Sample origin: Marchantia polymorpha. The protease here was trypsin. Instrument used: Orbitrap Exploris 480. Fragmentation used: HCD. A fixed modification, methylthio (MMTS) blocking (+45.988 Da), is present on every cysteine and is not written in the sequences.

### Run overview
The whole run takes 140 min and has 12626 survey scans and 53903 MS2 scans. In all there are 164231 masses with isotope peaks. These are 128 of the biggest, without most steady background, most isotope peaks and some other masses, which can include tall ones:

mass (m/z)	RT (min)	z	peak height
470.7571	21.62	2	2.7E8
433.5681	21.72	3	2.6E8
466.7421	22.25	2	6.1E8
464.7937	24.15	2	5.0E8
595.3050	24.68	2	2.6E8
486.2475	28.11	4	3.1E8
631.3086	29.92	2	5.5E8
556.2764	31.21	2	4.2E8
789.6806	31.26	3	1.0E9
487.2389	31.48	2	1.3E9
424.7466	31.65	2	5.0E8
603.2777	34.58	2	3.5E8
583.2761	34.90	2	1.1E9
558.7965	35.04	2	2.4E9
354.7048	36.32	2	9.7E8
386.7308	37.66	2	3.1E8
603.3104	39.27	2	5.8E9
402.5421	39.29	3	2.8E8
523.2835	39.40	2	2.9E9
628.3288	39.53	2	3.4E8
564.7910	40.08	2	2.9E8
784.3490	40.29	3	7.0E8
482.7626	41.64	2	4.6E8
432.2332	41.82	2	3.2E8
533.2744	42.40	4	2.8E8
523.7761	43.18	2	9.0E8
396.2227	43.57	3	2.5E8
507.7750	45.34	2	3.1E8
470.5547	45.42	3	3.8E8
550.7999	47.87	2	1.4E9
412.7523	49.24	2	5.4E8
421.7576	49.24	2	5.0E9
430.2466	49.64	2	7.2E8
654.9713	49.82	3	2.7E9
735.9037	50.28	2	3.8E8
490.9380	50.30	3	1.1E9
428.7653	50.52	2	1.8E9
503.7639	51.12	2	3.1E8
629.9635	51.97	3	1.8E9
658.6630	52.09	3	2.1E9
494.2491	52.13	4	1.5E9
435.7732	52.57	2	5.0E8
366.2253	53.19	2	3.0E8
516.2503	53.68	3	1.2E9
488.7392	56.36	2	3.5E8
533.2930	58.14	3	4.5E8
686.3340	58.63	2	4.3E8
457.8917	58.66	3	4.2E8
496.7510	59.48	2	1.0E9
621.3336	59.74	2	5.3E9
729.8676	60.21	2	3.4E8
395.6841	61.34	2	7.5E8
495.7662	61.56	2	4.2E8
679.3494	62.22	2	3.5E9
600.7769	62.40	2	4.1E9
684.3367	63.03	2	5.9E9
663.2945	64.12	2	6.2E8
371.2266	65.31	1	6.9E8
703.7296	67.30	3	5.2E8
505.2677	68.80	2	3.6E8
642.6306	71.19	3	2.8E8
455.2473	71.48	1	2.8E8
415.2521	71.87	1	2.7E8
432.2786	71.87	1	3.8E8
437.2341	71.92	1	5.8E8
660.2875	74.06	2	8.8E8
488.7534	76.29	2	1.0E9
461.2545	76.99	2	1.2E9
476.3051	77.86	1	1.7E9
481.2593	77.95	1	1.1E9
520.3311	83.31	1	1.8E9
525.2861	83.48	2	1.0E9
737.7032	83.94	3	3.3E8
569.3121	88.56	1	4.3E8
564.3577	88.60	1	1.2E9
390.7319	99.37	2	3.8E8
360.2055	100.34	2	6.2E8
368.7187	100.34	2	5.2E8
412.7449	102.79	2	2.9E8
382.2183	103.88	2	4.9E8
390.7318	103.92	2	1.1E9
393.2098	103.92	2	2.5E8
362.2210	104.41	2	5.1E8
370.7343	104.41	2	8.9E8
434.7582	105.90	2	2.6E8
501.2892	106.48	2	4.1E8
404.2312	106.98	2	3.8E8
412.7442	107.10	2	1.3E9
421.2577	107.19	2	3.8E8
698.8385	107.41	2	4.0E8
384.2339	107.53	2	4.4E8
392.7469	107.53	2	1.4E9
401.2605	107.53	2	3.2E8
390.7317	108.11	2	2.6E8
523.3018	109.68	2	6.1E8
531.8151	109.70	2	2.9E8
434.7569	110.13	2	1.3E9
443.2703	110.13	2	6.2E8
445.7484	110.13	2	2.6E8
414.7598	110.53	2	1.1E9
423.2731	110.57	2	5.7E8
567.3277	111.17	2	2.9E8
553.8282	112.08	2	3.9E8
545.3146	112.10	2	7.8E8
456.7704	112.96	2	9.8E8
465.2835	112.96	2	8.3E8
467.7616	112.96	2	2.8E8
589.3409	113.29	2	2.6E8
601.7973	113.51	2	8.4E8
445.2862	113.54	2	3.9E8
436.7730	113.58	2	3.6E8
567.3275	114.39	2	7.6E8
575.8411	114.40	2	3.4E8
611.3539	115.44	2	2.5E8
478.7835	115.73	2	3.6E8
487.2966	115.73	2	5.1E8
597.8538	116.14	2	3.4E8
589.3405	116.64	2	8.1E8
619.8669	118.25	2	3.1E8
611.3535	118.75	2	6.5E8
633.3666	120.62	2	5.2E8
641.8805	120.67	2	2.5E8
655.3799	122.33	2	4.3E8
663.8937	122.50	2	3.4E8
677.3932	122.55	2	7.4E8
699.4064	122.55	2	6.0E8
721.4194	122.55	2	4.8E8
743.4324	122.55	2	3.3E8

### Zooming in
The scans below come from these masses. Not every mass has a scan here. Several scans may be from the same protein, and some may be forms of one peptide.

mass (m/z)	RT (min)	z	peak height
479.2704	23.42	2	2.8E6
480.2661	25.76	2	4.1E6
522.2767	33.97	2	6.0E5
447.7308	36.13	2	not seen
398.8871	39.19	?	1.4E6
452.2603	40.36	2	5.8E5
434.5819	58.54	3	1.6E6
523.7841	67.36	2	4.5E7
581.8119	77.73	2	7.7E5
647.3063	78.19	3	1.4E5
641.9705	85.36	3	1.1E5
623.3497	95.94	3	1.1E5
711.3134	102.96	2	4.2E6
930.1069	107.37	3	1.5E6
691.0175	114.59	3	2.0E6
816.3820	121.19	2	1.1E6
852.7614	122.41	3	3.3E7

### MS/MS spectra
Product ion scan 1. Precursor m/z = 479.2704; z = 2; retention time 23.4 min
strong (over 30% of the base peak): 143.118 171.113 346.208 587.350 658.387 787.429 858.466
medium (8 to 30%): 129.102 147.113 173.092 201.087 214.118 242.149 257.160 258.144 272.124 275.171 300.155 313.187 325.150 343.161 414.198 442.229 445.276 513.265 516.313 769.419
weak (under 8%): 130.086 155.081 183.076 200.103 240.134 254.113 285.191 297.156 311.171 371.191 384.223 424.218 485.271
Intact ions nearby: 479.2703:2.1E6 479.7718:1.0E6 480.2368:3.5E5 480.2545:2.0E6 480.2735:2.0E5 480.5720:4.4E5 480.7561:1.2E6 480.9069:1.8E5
Assignments: a2 (143.118) | b2 (171.113) | y3 (346.208) | y8 (787.429) | y7 (658.387) | y9 (858.466) | y6 (587.350) | y5 (516.313) | internal AE (201.087) | y4 (445.276) | internal AE-CO (173.092) | internal AEAA (343.161) | y2 (275.171) | y2-NH3 (258.144) | b3 (300.155) | internal AEA (272.124) | y1-H2O (129.102) | y1 (147.113) | internal AAAV (313.187) | b6 (513.265) | internal AAV (242.149) | b5 (442.229) | y8-H2O (769.419) | y2-H2O (257.160) | internal AAA (214.118) | b5-H2O (424.218) | internal AQ (200.103) | internal AE-H2O (183.076) | b4 (371.191) | internal AEA-H2O (254.113) | y1-NH3 (130.086) | a6 (485.271)
Peptide: VAEAAAVAQK - 99%
From: Exocyst complex component Sec10 (AXG93_1860s1140, A0A176VHB3)

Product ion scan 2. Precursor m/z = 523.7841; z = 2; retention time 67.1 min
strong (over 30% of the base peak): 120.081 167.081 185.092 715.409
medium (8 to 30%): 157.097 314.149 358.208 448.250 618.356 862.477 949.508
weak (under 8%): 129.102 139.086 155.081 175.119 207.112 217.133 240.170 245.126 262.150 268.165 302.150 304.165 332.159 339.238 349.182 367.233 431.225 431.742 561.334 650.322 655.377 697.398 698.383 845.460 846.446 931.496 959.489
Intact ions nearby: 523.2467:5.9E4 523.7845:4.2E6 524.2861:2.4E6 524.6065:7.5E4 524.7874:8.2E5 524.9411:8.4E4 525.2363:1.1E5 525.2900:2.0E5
Assignments: y7 (715.409) | imm. F (120.081) | b2-H2O (167.081) | b2 (185.092) | y9 (949.508) | y6 (618.356) | y7(2+) (358.208) | y8 (862.477) | a2 (157.097) | b3-H2O (314.149) | y4 (448.250) | internal PGI (268.165) | b7 (698.383) | b3 (332.159) | internal PG (155.081) | y1 (175.119) | y3 (349.182) | y5 (561.334) | y8(2+) (431.742) | y7-H2O (697.398) | internal PGIV (367.233) | y9-H2O (931.496) | y2-NH3 (245.126) | internal FPG (302.150) | y4-NH3 (431.225) | a3 (304.165) | y2 (262.150)
Peptide: PSFPGIVSSR - 99%
From: Lipoyl-binding domain-containing protein (AXG93_2210s1080, A0A176VWN7)

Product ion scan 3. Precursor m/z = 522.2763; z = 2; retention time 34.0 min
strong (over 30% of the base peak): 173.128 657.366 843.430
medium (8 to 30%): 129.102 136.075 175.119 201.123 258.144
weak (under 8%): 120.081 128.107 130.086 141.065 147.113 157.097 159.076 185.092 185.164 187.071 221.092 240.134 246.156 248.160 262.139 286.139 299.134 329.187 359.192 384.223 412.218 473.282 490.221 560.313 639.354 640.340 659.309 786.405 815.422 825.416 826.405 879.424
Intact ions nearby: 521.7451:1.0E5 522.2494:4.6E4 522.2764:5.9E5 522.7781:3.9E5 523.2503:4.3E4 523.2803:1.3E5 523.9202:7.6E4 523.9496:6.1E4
Assignments: a2 (173.128) | y8 (843.430) | y6 (657.366) | b2 (201.123) | b3 (258.144) | internal VG-CO (129.102) | y1 (175.119) | y6(2+) (329.187) | y6-NH3 (640.340) | y5 (560.313) | y8-H2O (825.416) | internal GE (187.071) | y8-NH3 (826.405) | internal GE-CO (159.076) | internal PSNI (412.218) | y7 (786.405) | internal PSN (299.134) | y2 (246.156) | internal PS (185.092) | internal VGE (286.139) | y6-H2O (639.354) | internal VG (157.097) | y4 (473.282) | b3-H2O (240.134)
Peptide: TVGEPSNIAR - 99%
From: Exocyst complex component Sec10 (AXG93_1860s1140, A0A176VHB3)

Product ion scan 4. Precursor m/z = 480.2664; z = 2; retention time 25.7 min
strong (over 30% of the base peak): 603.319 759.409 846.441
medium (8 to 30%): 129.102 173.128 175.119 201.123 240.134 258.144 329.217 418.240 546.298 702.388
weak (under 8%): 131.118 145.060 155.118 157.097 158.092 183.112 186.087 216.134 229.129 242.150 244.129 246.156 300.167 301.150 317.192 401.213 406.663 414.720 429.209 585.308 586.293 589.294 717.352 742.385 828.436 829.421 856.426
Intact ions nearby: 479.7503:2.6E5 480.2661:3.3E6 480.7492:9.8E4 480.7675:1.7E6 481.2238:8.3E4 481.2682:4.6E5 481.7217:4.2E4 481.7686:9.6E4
Assignments: y9 (846.441) | y6 (603.319) | y8 (759.409) | a2 (173.128) | b3-H2O (240.134) | b2 (201.123) | internal GV-CO (129.102) | y4 (418.240) | y7 (702.388) | y1 (175.119) | b3 (258.144) | y5 (546.298) | y2 (246.156) | y6-NH3 (586.293) | y9-H2O (828.436) | internal GV (157.097) | y3 (317.192) | internal SGV (244.129) | b2-H2O (183.112) | y9-NH3 (829.421) | y8-NH3 (742.385) | y1-NH3 (158.092) | internal GQ (186.087) | y6-H2O (585.308) | internal QTA (301.150) | y4-NH3 (401.213) | internal SG (145.060) | y9-H2O(2+) (414.720) | y2-NH3 (229.129) | y3-NH3 (300.167)
Peptide: ISGVGQTAAR - 99%
From: Exocyst complex component Sec10 (AXG93_1860s1140, A0A176VHB3)

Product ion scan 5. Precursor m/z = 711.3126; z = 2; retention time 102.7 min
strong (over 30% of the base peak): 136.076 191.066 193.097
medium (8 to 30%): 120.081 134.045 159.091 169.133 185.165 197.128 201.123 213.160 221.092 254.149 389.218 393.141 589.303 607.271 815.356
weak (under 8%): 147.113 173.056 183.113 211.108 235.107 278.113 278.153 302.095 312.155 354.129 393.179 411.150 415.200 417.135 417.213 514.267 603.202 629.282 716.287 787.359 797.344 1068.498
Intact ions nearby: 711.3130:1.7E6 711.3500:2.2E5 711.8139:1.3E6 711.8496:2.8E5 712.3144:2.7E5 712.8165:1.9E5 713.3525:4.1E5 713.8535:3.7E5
Assignments: imm. Y (136.076) | y2 (191.066) | internal GY-CO (193.097) | y1 (134.045) | internal GY (221.092) | imm. W (159.091) | y6 (607.271) | internal PV-CO (169.133) | b7 (815.356) | a2 (185.165) | internal PVG (254.149) | internal PV (197.128) | b2 (213.160) | y4-H2O (393.141) | y2-H2O (173.056) | y3 (354.129) | internal GYG (278.113) | y4 (411.150) | internal PVGY (417.213) | b10 (1068.498) | b7-H2O (797.344) | a7 (787.359) | internal LWD (415.200) | b4 (514.267)
Peptide: VLWDDGEPVGYGD - 99%
From: Lipoyl-binding domain-containing protein (AXG93_2210s1080, A0A176VWN7)

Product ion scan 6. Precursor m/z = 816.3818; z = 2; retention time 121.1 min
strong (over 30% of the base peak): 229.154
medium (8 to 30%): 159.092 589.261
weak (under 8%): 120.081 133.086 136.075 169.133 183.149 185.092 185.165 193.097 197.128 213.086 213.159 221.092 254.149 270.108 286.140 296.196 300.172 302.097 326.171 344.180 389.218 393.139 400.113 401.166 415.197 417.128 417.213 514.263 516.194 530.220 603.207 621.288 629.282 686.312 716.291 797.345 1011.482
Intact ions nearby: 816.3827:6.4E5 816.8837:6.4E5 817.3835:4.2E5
Relative to scan 5, this peptide measures about 210.14 Da heavier. Recurring here: scan 5's b2 and b4. Moved by the same mass: that scan's y1 to 344.180 (y3 here), y4 to 621.288 (y6 here).
Assignments: y2 (229.154) | internal PVGYGD (589.261) | imm. W (159.092) | internal GYGD (393.139) | internal PV-CO (169.133) | a2 (185.165) | internal GY (221.092) | internal PV (197.128) | imm. Y (136.075) | internal PVG (254.149) | y3 (344.180) | internal GY-CO (193.097) | b2 (213.159) | internal PVGY (417.213) | internal DDGE (417.128) | y6 (621.288) | internal DP-CO (185.092) | b7-H2O (797.345) | internal DGE (302.097) | b4 (514.263) | b9 (1011.482) | internal DP (213.086) | internal LWDD (530.220) | internal LWD (415.197) | y3-H2O (326.171) | b6 (686.312) | internal LW (300.172) | internal GDP (270.108)
Peptide: VLWDDGEPVGYGDPL - 99%
From: Lipoyl-binding domain-containing protein (AXG93_2210s1080, A0A176VWN7)

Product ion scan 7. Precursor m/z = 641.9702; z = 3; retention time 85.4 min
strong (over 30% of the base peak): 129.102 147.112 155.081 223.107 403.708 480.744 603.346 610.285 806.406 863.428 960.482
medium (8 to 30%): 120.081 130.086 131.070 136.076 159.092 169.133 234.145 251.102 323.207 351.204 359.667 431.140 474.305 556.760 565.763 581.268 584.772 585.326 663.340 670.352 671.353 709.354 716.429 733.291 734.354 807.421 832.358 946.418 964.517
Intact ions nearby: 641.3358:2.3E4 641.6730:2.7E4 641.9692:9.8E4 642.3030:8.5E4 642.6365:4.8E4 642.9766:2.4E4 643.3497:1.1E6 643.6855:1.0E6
Assignments: y10 (960.482) | y10(2+) (480.744) | y9 (863.428) | a2 (223.107) | y6 (610.285) | y1-H2O (129.102) | y8 (806.406) | y8(2+) (403.708) | internal PG (155.081) | y1 (147.112) | imm. Y (136.076) | internal AEDD (431.140) | b2 (251.102) | y1-NH3 (130.086) | y7 (709.354) | b9-H2O (946.418) | internal PGPV (351.204)
Peptide: SYAEDDLGLPGPVSSSAMK - 90%
From: Exocyst complex component Sec10 (AXG93_1860s1140, A0A176VHB3)

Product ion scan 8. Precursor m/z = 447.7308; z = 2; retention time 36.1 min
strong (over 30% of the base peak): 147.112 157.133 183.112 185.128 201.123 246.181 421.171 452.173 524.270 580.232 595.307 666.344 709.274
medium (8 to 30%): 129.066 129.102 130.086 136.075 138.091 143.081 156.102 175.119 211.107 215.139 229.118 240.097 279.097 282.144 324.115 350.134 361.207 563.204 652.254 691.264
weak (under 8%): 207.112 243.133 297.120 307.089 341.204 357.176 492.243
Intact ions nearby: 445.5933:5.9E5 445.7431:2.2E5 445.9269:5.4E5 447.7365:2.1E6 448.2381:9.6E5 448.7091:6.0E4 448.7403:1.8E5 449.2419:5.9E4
Assignments: a2 (201.123) | y2 (246.181) | y6 (666.344) | y4 (524.270) | y5 (595.307) | y1 (147.112) | internal AAYD (421.171) | internal AYD (350.134) | y1-H2O (129.102) | b3-H2O (282.144) | y3 (361.207) | internal YD (279.097) | imm. Y (136.075) | internal AA (143.081) | b2-H2O (211.107) | y1-NH3 (130.086) | b2 (229.118)
Peptide: EVAAYDVK - 99%
From: Exocyst complex component Sec10 (AXG93_1860s1140, A0A176VHB3)

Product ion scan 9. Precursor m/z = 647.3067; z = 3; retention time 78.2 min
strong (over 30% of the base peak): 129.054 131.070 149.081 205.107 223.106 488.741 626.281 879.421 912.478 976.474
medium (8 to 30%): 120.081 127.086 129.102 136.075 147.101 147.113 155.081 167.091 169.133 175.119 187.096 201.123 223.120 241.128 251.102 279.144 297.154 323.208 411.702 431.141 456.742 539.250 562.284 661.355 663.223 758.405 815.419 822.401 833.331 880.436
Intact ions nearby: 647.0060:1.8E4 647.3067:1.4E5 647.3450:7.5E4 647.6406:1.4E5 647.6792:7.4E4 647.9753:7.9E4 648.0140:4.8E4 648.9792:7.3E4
Compared with scan 7, the neutral mass is about 16.01 Da heavier. Recurring here: scan 7's b2 and y1. Moved by the same mass, divided by the ion's charge: that scan's y6 to 626.281, y8 to 822.401, y8(2+) to 411.702, y9 to 879.421, y10 to 976.474.
Assignments: y10(2+) (488.741) | y10 (976.474) | a2 (223.106) | y6 (626.281) | y9 (879.421) | y10-CH4SO (912.478) | y8(2+) (411.702) | y10-CH4SO(2+) (456.742) | y8 (822.401) | y9-CH4SO (815.419) | b2 (251.102) | imm. Y (136.075) | y8-CH4SO (758.405) | y1-H2O (129.102) | y1 (147.113) | y6-CH4SO (562.284) | internal AEDD (431.141) | b8-H2O (833.331) | y5 (539.250) | y7-CH4SO (661.355) | b6-H2O (663.223)
Peptide: SYAEDDLGLPGPVSSSAM[Oxidation]K - 90%
From: Exocyst complex component Sec10 (AXG93_1860s1140, A0A176VHB3)

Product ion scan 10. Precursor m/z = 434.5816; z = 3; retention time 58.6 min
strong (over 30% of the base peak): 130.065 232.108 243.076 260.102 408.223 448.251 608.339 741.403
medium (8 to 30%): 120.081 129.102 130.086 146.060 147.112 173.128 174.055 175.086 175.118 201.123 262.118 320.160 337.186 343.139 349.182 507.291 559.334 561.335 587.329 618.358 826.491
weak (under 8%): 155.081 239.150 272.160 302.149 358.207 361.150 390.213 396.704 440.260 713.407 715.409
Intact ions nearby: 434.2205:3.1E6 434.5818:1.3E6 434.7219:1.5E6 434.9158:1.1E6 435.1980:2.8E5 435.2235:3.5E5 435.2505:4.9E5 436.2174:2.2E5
Compared with scan 2, the neutral mass is about 255.17 Da heavier. Recurring here: that scan's y1, y3, y4, y5, y6, y7 and y7(2+). Moved by the same mass: that scan's b2 to 440.260 (b4 here), b3 to 587.329 (b5 here).
Assignments: y4 (448.251) | b7 (741.403) | b5 (587.329) | y6 (618.358) | y3 (349.182) | a5 (559.334) | b2-NH3(2+) (120.081) | y1 (175.118) | y5 (561.335) | b2-NH3 (239.150) | internal FPG (302.149) | y7(2+) (358.207) | y7 (715.409) | b4 (440.260) | a7 (713.407)
Peptide: VRPSFPGIVSSR - 99%
From: Lipoyl-binding domain-containing protein (AXG93_2210s1080, A0A176VWN7)

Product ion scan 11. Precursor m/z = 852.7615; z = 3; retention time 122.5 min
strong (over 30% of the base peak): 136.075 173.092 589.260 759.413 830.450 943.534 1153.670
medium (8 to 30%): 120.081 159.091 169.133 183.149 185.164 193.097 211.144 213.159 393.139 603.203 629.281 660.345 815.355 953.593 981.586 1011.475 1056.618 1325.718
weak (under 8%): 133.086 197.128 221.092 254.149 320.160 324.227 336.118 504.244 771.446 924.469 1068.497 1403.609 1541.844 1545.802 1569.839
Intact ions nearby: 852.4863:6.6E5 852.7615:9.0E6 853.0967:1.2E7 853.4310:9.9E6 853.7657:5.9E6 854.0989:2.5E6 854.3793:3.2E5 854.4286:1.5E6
Compared with scan 6, the neutral mass is about 924.51 Da heavier. The peaks in common include scan 6's b2 and b9. Shifted by that mass: that scan's y2 to 1153.670 (y11 here), y6 to 1545.802 (y15 here).
Assignments: y8 (830.450) | y2 (173.092) | y9 (943.534) | y11 (1153.670) | internal PVGYGD (589.260) | y7 (759.413) | imm. Y (136.075) | imm. W (159.091) | internal PL-CO (183.149) | internal PL (211.144) | y6 (660.345) | b7 (815.355) | a2 (185.164) | y10 (1056.618) | internal PV-CO (169.133) | internal GY-CO (193.097) | b2 (213.159) | imm. F (120.081) | internal GYGD (393.139) | y13 (1325.718) | b9 (1011.475) | internal PV (197.128) | internal GY (221.092) | b10 (1068.497) | y5 (504.244) | b13 (1403.609) | internal PVG (254.149) | y15 (1545.802) | internal YGD (336.118) | y3 (320.160) | internal PLI (324.227)
Peptide: VLWDDGEPVGYGDPLIAVRPSFPG - 99%
From: Lipoyl-binding domain-containing protein (AXG93_2210s1080, A0A176VWN7)

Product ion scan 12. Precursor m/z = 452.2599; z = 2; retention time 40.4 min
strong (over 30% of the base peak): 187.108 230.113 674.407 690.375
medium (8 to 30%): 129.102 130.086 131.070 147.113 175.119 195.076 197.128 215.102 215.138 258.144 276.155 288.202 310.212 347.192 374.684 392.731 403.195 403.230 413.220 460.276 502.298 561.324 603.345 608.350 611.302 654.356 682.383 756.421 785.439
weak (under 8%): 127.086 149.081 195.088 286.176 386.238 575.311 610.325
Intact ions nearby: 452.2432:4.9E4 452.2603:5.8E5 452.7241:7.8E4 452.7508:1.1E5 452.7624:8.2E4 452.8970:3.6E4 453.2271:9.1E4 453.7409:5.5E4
Assignments: y6 (674.407) | b2 (230.113) | y5 (561.324) | y1 (147.113) | y3 (347.192) | y1-H2O (129.102) | y4 (460.276) | y1-NH3 (130.086) | y2 (276.155) | y7-NH3 (785.439) | y2-H2O (258.144) | y7-H2O(2+) (392.731) | internal TLA (286.176)
Peptide: TQLTLAEK - 99%
From: Eukaryotic translation initiation factor 3 subunit F (AXG93_3719s1290, A0A176VM70)

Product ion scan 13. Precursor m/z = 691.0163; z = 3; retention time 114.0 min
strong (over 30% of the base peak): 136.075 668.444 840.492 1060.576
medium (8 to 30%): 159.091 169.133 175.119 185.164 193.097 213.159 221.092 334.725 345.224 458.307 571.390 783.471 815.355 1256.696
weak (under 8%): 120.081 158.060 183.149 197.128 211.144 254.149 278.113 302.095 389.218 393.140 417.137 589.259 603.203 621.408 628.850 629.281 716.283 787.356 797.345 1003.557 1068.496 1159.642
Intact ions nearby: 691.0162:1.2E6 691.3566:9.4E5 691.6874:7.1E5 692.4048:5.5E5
Compared with scan 6, this peptide measures about 439.28 Da heavier. Shared peaks include that scan's b2. Shifted by that mass: scan 6's y2 to 668.444 (y6 here), y3 to 783.471 (y7 here), y6 to 1060.576 (y10 here).
Assignments: y6 (668.444) | imm. Y (136.075) | y10 (1060.576) | y8 (840.492) | b7 (815.355) | internal GY-CO (193.097) | imm. W (159.091) | y6(2+) (334.725) | a2 (185.164) | y4 (458.307) | internal PV-CO (169.133) | y3 (345.224) | y1 (175.119) | y5 (571.390) | internal GY (221.092) | b2 (213.159) | y7 (783.471) | y12 (1256.696) | y9 (1003.557) | internal PL-CO (183.149) | internal PL (211.144) | internal PVGYGD (589.259) | internal PVG (254.149) | internal PV (197.128) | y11 (1159.642) | internal GYGD (393.140) | b7-H2O (797.345) | a7 (787.356) | y12(2+) (628.850) | internal GYG (278.113) | internal DGE (302.095) | internal WDD (417.137) | b10 (1068.496)
Peptide: VLWDDGEPVGYGDPLIAVR - 90%
From: Lipoyl-binding domain-containing protein (AXG93_2210s1080, A0A176VWN7)

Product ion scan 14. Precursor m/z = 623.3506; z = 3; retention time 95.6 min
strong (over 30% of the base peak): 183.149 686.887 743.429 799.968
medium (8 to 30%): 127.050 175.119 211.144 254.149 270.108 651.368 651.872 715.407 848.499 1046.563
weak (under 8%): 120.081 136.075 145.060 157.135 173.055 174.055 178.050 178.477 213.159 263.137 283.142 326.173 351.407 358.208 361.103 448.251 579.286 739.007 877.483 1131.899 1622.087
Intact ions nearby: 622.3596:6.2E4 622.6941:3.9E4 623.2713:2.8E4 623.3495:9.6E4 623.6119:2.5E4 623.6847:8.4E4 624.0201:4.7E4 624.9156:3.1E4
Compared with scan 10, the neutral mass is about 566.31 Da heavier. Shared peaks include scan 10's y1, y4, y7 and y7(2+).
Assignments: y14(2+) (743.429) | y13(2+) (686.887) | internal PL-CO (183.149) | y15(2+) (799.968) | internal PL (211.144) | y16(2+) (848.499) | y10 (1046.563) | b3 (270.108) | y12(2+) M+1 (651.872) | y12(2+) (651.368) | y1 (175.119) | y7 (715.407) | b2 (173.055) | a2 (145.060) | imm. F (120.081) | y4 (448.251) | internal DPL (326.173) | internal IV (213.159) | y7(2+) (358.208)
Peptide: GDPLIAVRPSFPGIVSSR - 99%
From: Lipoyl-binding domain-containing protein (AXG93_2210s1080, A0A176VWN7)

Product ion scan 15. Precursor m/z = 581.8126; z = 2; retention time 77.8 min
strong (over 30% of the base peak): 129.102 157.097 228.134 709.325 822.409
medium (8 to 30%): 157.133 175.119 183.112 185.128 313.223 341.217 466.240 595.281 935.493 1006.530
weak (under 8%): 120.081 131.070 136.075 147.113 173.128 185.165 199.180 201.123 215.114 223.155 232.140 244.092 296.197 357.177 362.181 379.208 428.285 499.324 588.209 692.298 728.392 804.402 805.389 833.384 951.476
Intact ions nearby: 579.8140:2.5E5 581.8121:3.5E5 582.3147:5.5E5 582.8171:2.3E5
Assignments: y7 (822.409) | y6 (709.325) | b3 (228.134) | a2 (129.102) | b2 (157.097) | y9 (1006.530) | internal AI-CO (157.133) | y8 (935.493) | y4 (466.240) | y5 (595.281) | b4 (341.217) | internal AI (185.128) | y1 (175.119) | a4 (313.223) | imm. F (120.081) | y6-NH3 (692.298) | y3 (379.208) | y7-NH3 (805.389) | y2 (232.140) | internal NE (244.092) | internal LNE (357.177) | y3-NH3 (362.181) | y2-NH3 (215.114) | y7-H2O (804.402)
Peptide: GVAILNESFGR - 99%
From: Exocyst complex component Sec10 (AXG93_1860s1140, A0A176VHB3)

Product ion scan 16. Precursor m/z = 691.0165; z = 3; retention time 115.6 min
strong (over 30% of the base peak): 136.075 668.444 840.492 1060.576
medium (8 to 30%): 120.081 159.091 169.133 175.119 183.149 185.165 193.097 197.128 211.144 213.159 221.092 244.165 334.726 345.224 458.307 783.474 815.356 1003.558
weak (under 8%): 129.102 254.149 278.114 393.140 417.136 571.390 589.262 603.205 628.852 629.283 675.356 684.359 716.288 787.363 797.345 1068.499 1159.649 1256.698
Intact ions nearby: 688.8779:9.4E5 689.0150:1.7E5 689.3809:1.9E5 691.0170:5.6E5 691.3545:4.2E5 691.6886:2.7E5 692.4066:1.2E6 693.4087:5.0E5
Same precursor as scan 13, but 2 min later. Recurring here: that scan's y6(2+), y7, y8, y9, y10, y11, y12 and y12(2+).
Assignments: y6 (668.444) | imm. Y (136.075) | y10 (1060.576) | y8 (840.492) | a2 (185.165) | y6(2+) (334.726) | imm. W (159.091) | internal GY-CO (193.097) | b7 (815.356) | y4 (458.307) | internal PV-CO (169.133) | y3 (345.224) | y1 (175.119) | internal PV (197.128) | b2 (213.159) | internal GY (221.092) | internal PL-CO (183.149) | internal PL (211.144) | y7 (783.474) | y9 (1003.558) | internal PVGYGD (589.262) | y5 (571.390) | internal PVG (254.149) | y12 (1256.698) | internal GYGD (393.140) | b7-H2O (797.345) | a7 (787.363) | y12(2+) (628.852) | y11 (1159.649) | b10 (1068.499) | internal GYG (278.114)
Peptide: VLWDDGEPVGYGDPLIAVR - 90%
From: Lipoyl-binding domain-containing protein (AXG93_2210s1080, A0A176VWN7)

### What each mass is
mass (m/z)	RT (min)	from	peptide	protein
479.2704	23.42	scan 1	VAEAAAVAQK	Exocyst complex component Sec10 (A0A176VHB3)
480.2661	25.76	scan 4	ISGVGQTAAR	Exocyst complex component Sec10 (A0A176VHB3)
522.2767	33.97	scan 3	TVGEPSNIAR	Exocyst complex component Sec10 (A0A176VHB3)
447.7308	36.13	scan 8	EVAAYDVK	Exocyst complex component Sec10 (A0A176VHB3)
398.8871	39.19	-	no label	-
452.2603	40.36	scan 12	TQLTLAEK	Eukaryotic translation initiation factor 3 subunit F (A0A176VM70)
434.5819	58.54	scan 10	VRPSFPGIVSSR	Lipoyl-binding domain-containing protein (A0A176VWN7)
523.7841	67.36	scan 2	PSFPGIVSSR	Lipoyl-binding domain-containing protein (A0A176VWN7)
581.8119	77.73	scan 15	GVAILNESFGR	Exocyst complex component Sec10 (A0A176VHB3)
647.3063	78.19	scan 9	SYAEDDLGLPGPVSSSAM[Oxidation]K	Exocyst complex component Sec10 (A0A176VHB3)
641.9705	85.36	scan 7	SYAEDDLGLPGPVSSSAMK	Exocyst complex component Sec10 (A0A176VHB3)
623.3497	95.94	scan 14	GDPLIAVRPSFPGIVSSR	Lipoyl-binding domain-containing protein (A0A176VWN7)
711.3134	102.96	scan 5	VLWDDGEPVGYGD	Lipoyl-binding domain-containing protein (A0A176VWN7)
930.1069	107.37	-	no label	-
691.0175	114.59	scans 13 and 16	VLWDDGEPVGYGDPLIAVR	Lipoyl-binding domain-containing protein (A0A176VWN7)
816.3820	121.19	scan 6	VLWDDGEPVGYGDPL	Lipoyl-binding domain-containing protein (A0A176VWN7)
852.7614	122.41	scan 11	VLWDDGEPVGYGDPLIAVRPSFPG	Lipoyl-binding domain-containing protein (A0A176VWN7)

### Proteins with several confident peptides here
- Scans 1, 3, 4, 7, 8, 9 and 15: 6 peptides of Exocyst complex component Sec10 (AXG93_1860s1140, A0A176VHB3). These scans cover residues 211-218, 229-239, 244-253, 301-310, 313-331 and 413-422 of its 963 residues.
- Scans 2, 5, 6, 10, 11, 13, 14 and 16: 7 peptides of Lipoyl-binding domain-containing protein (AXG93_2210s1080, A0A176VWN7). These scans cover residues 259-287 of its 292 residues.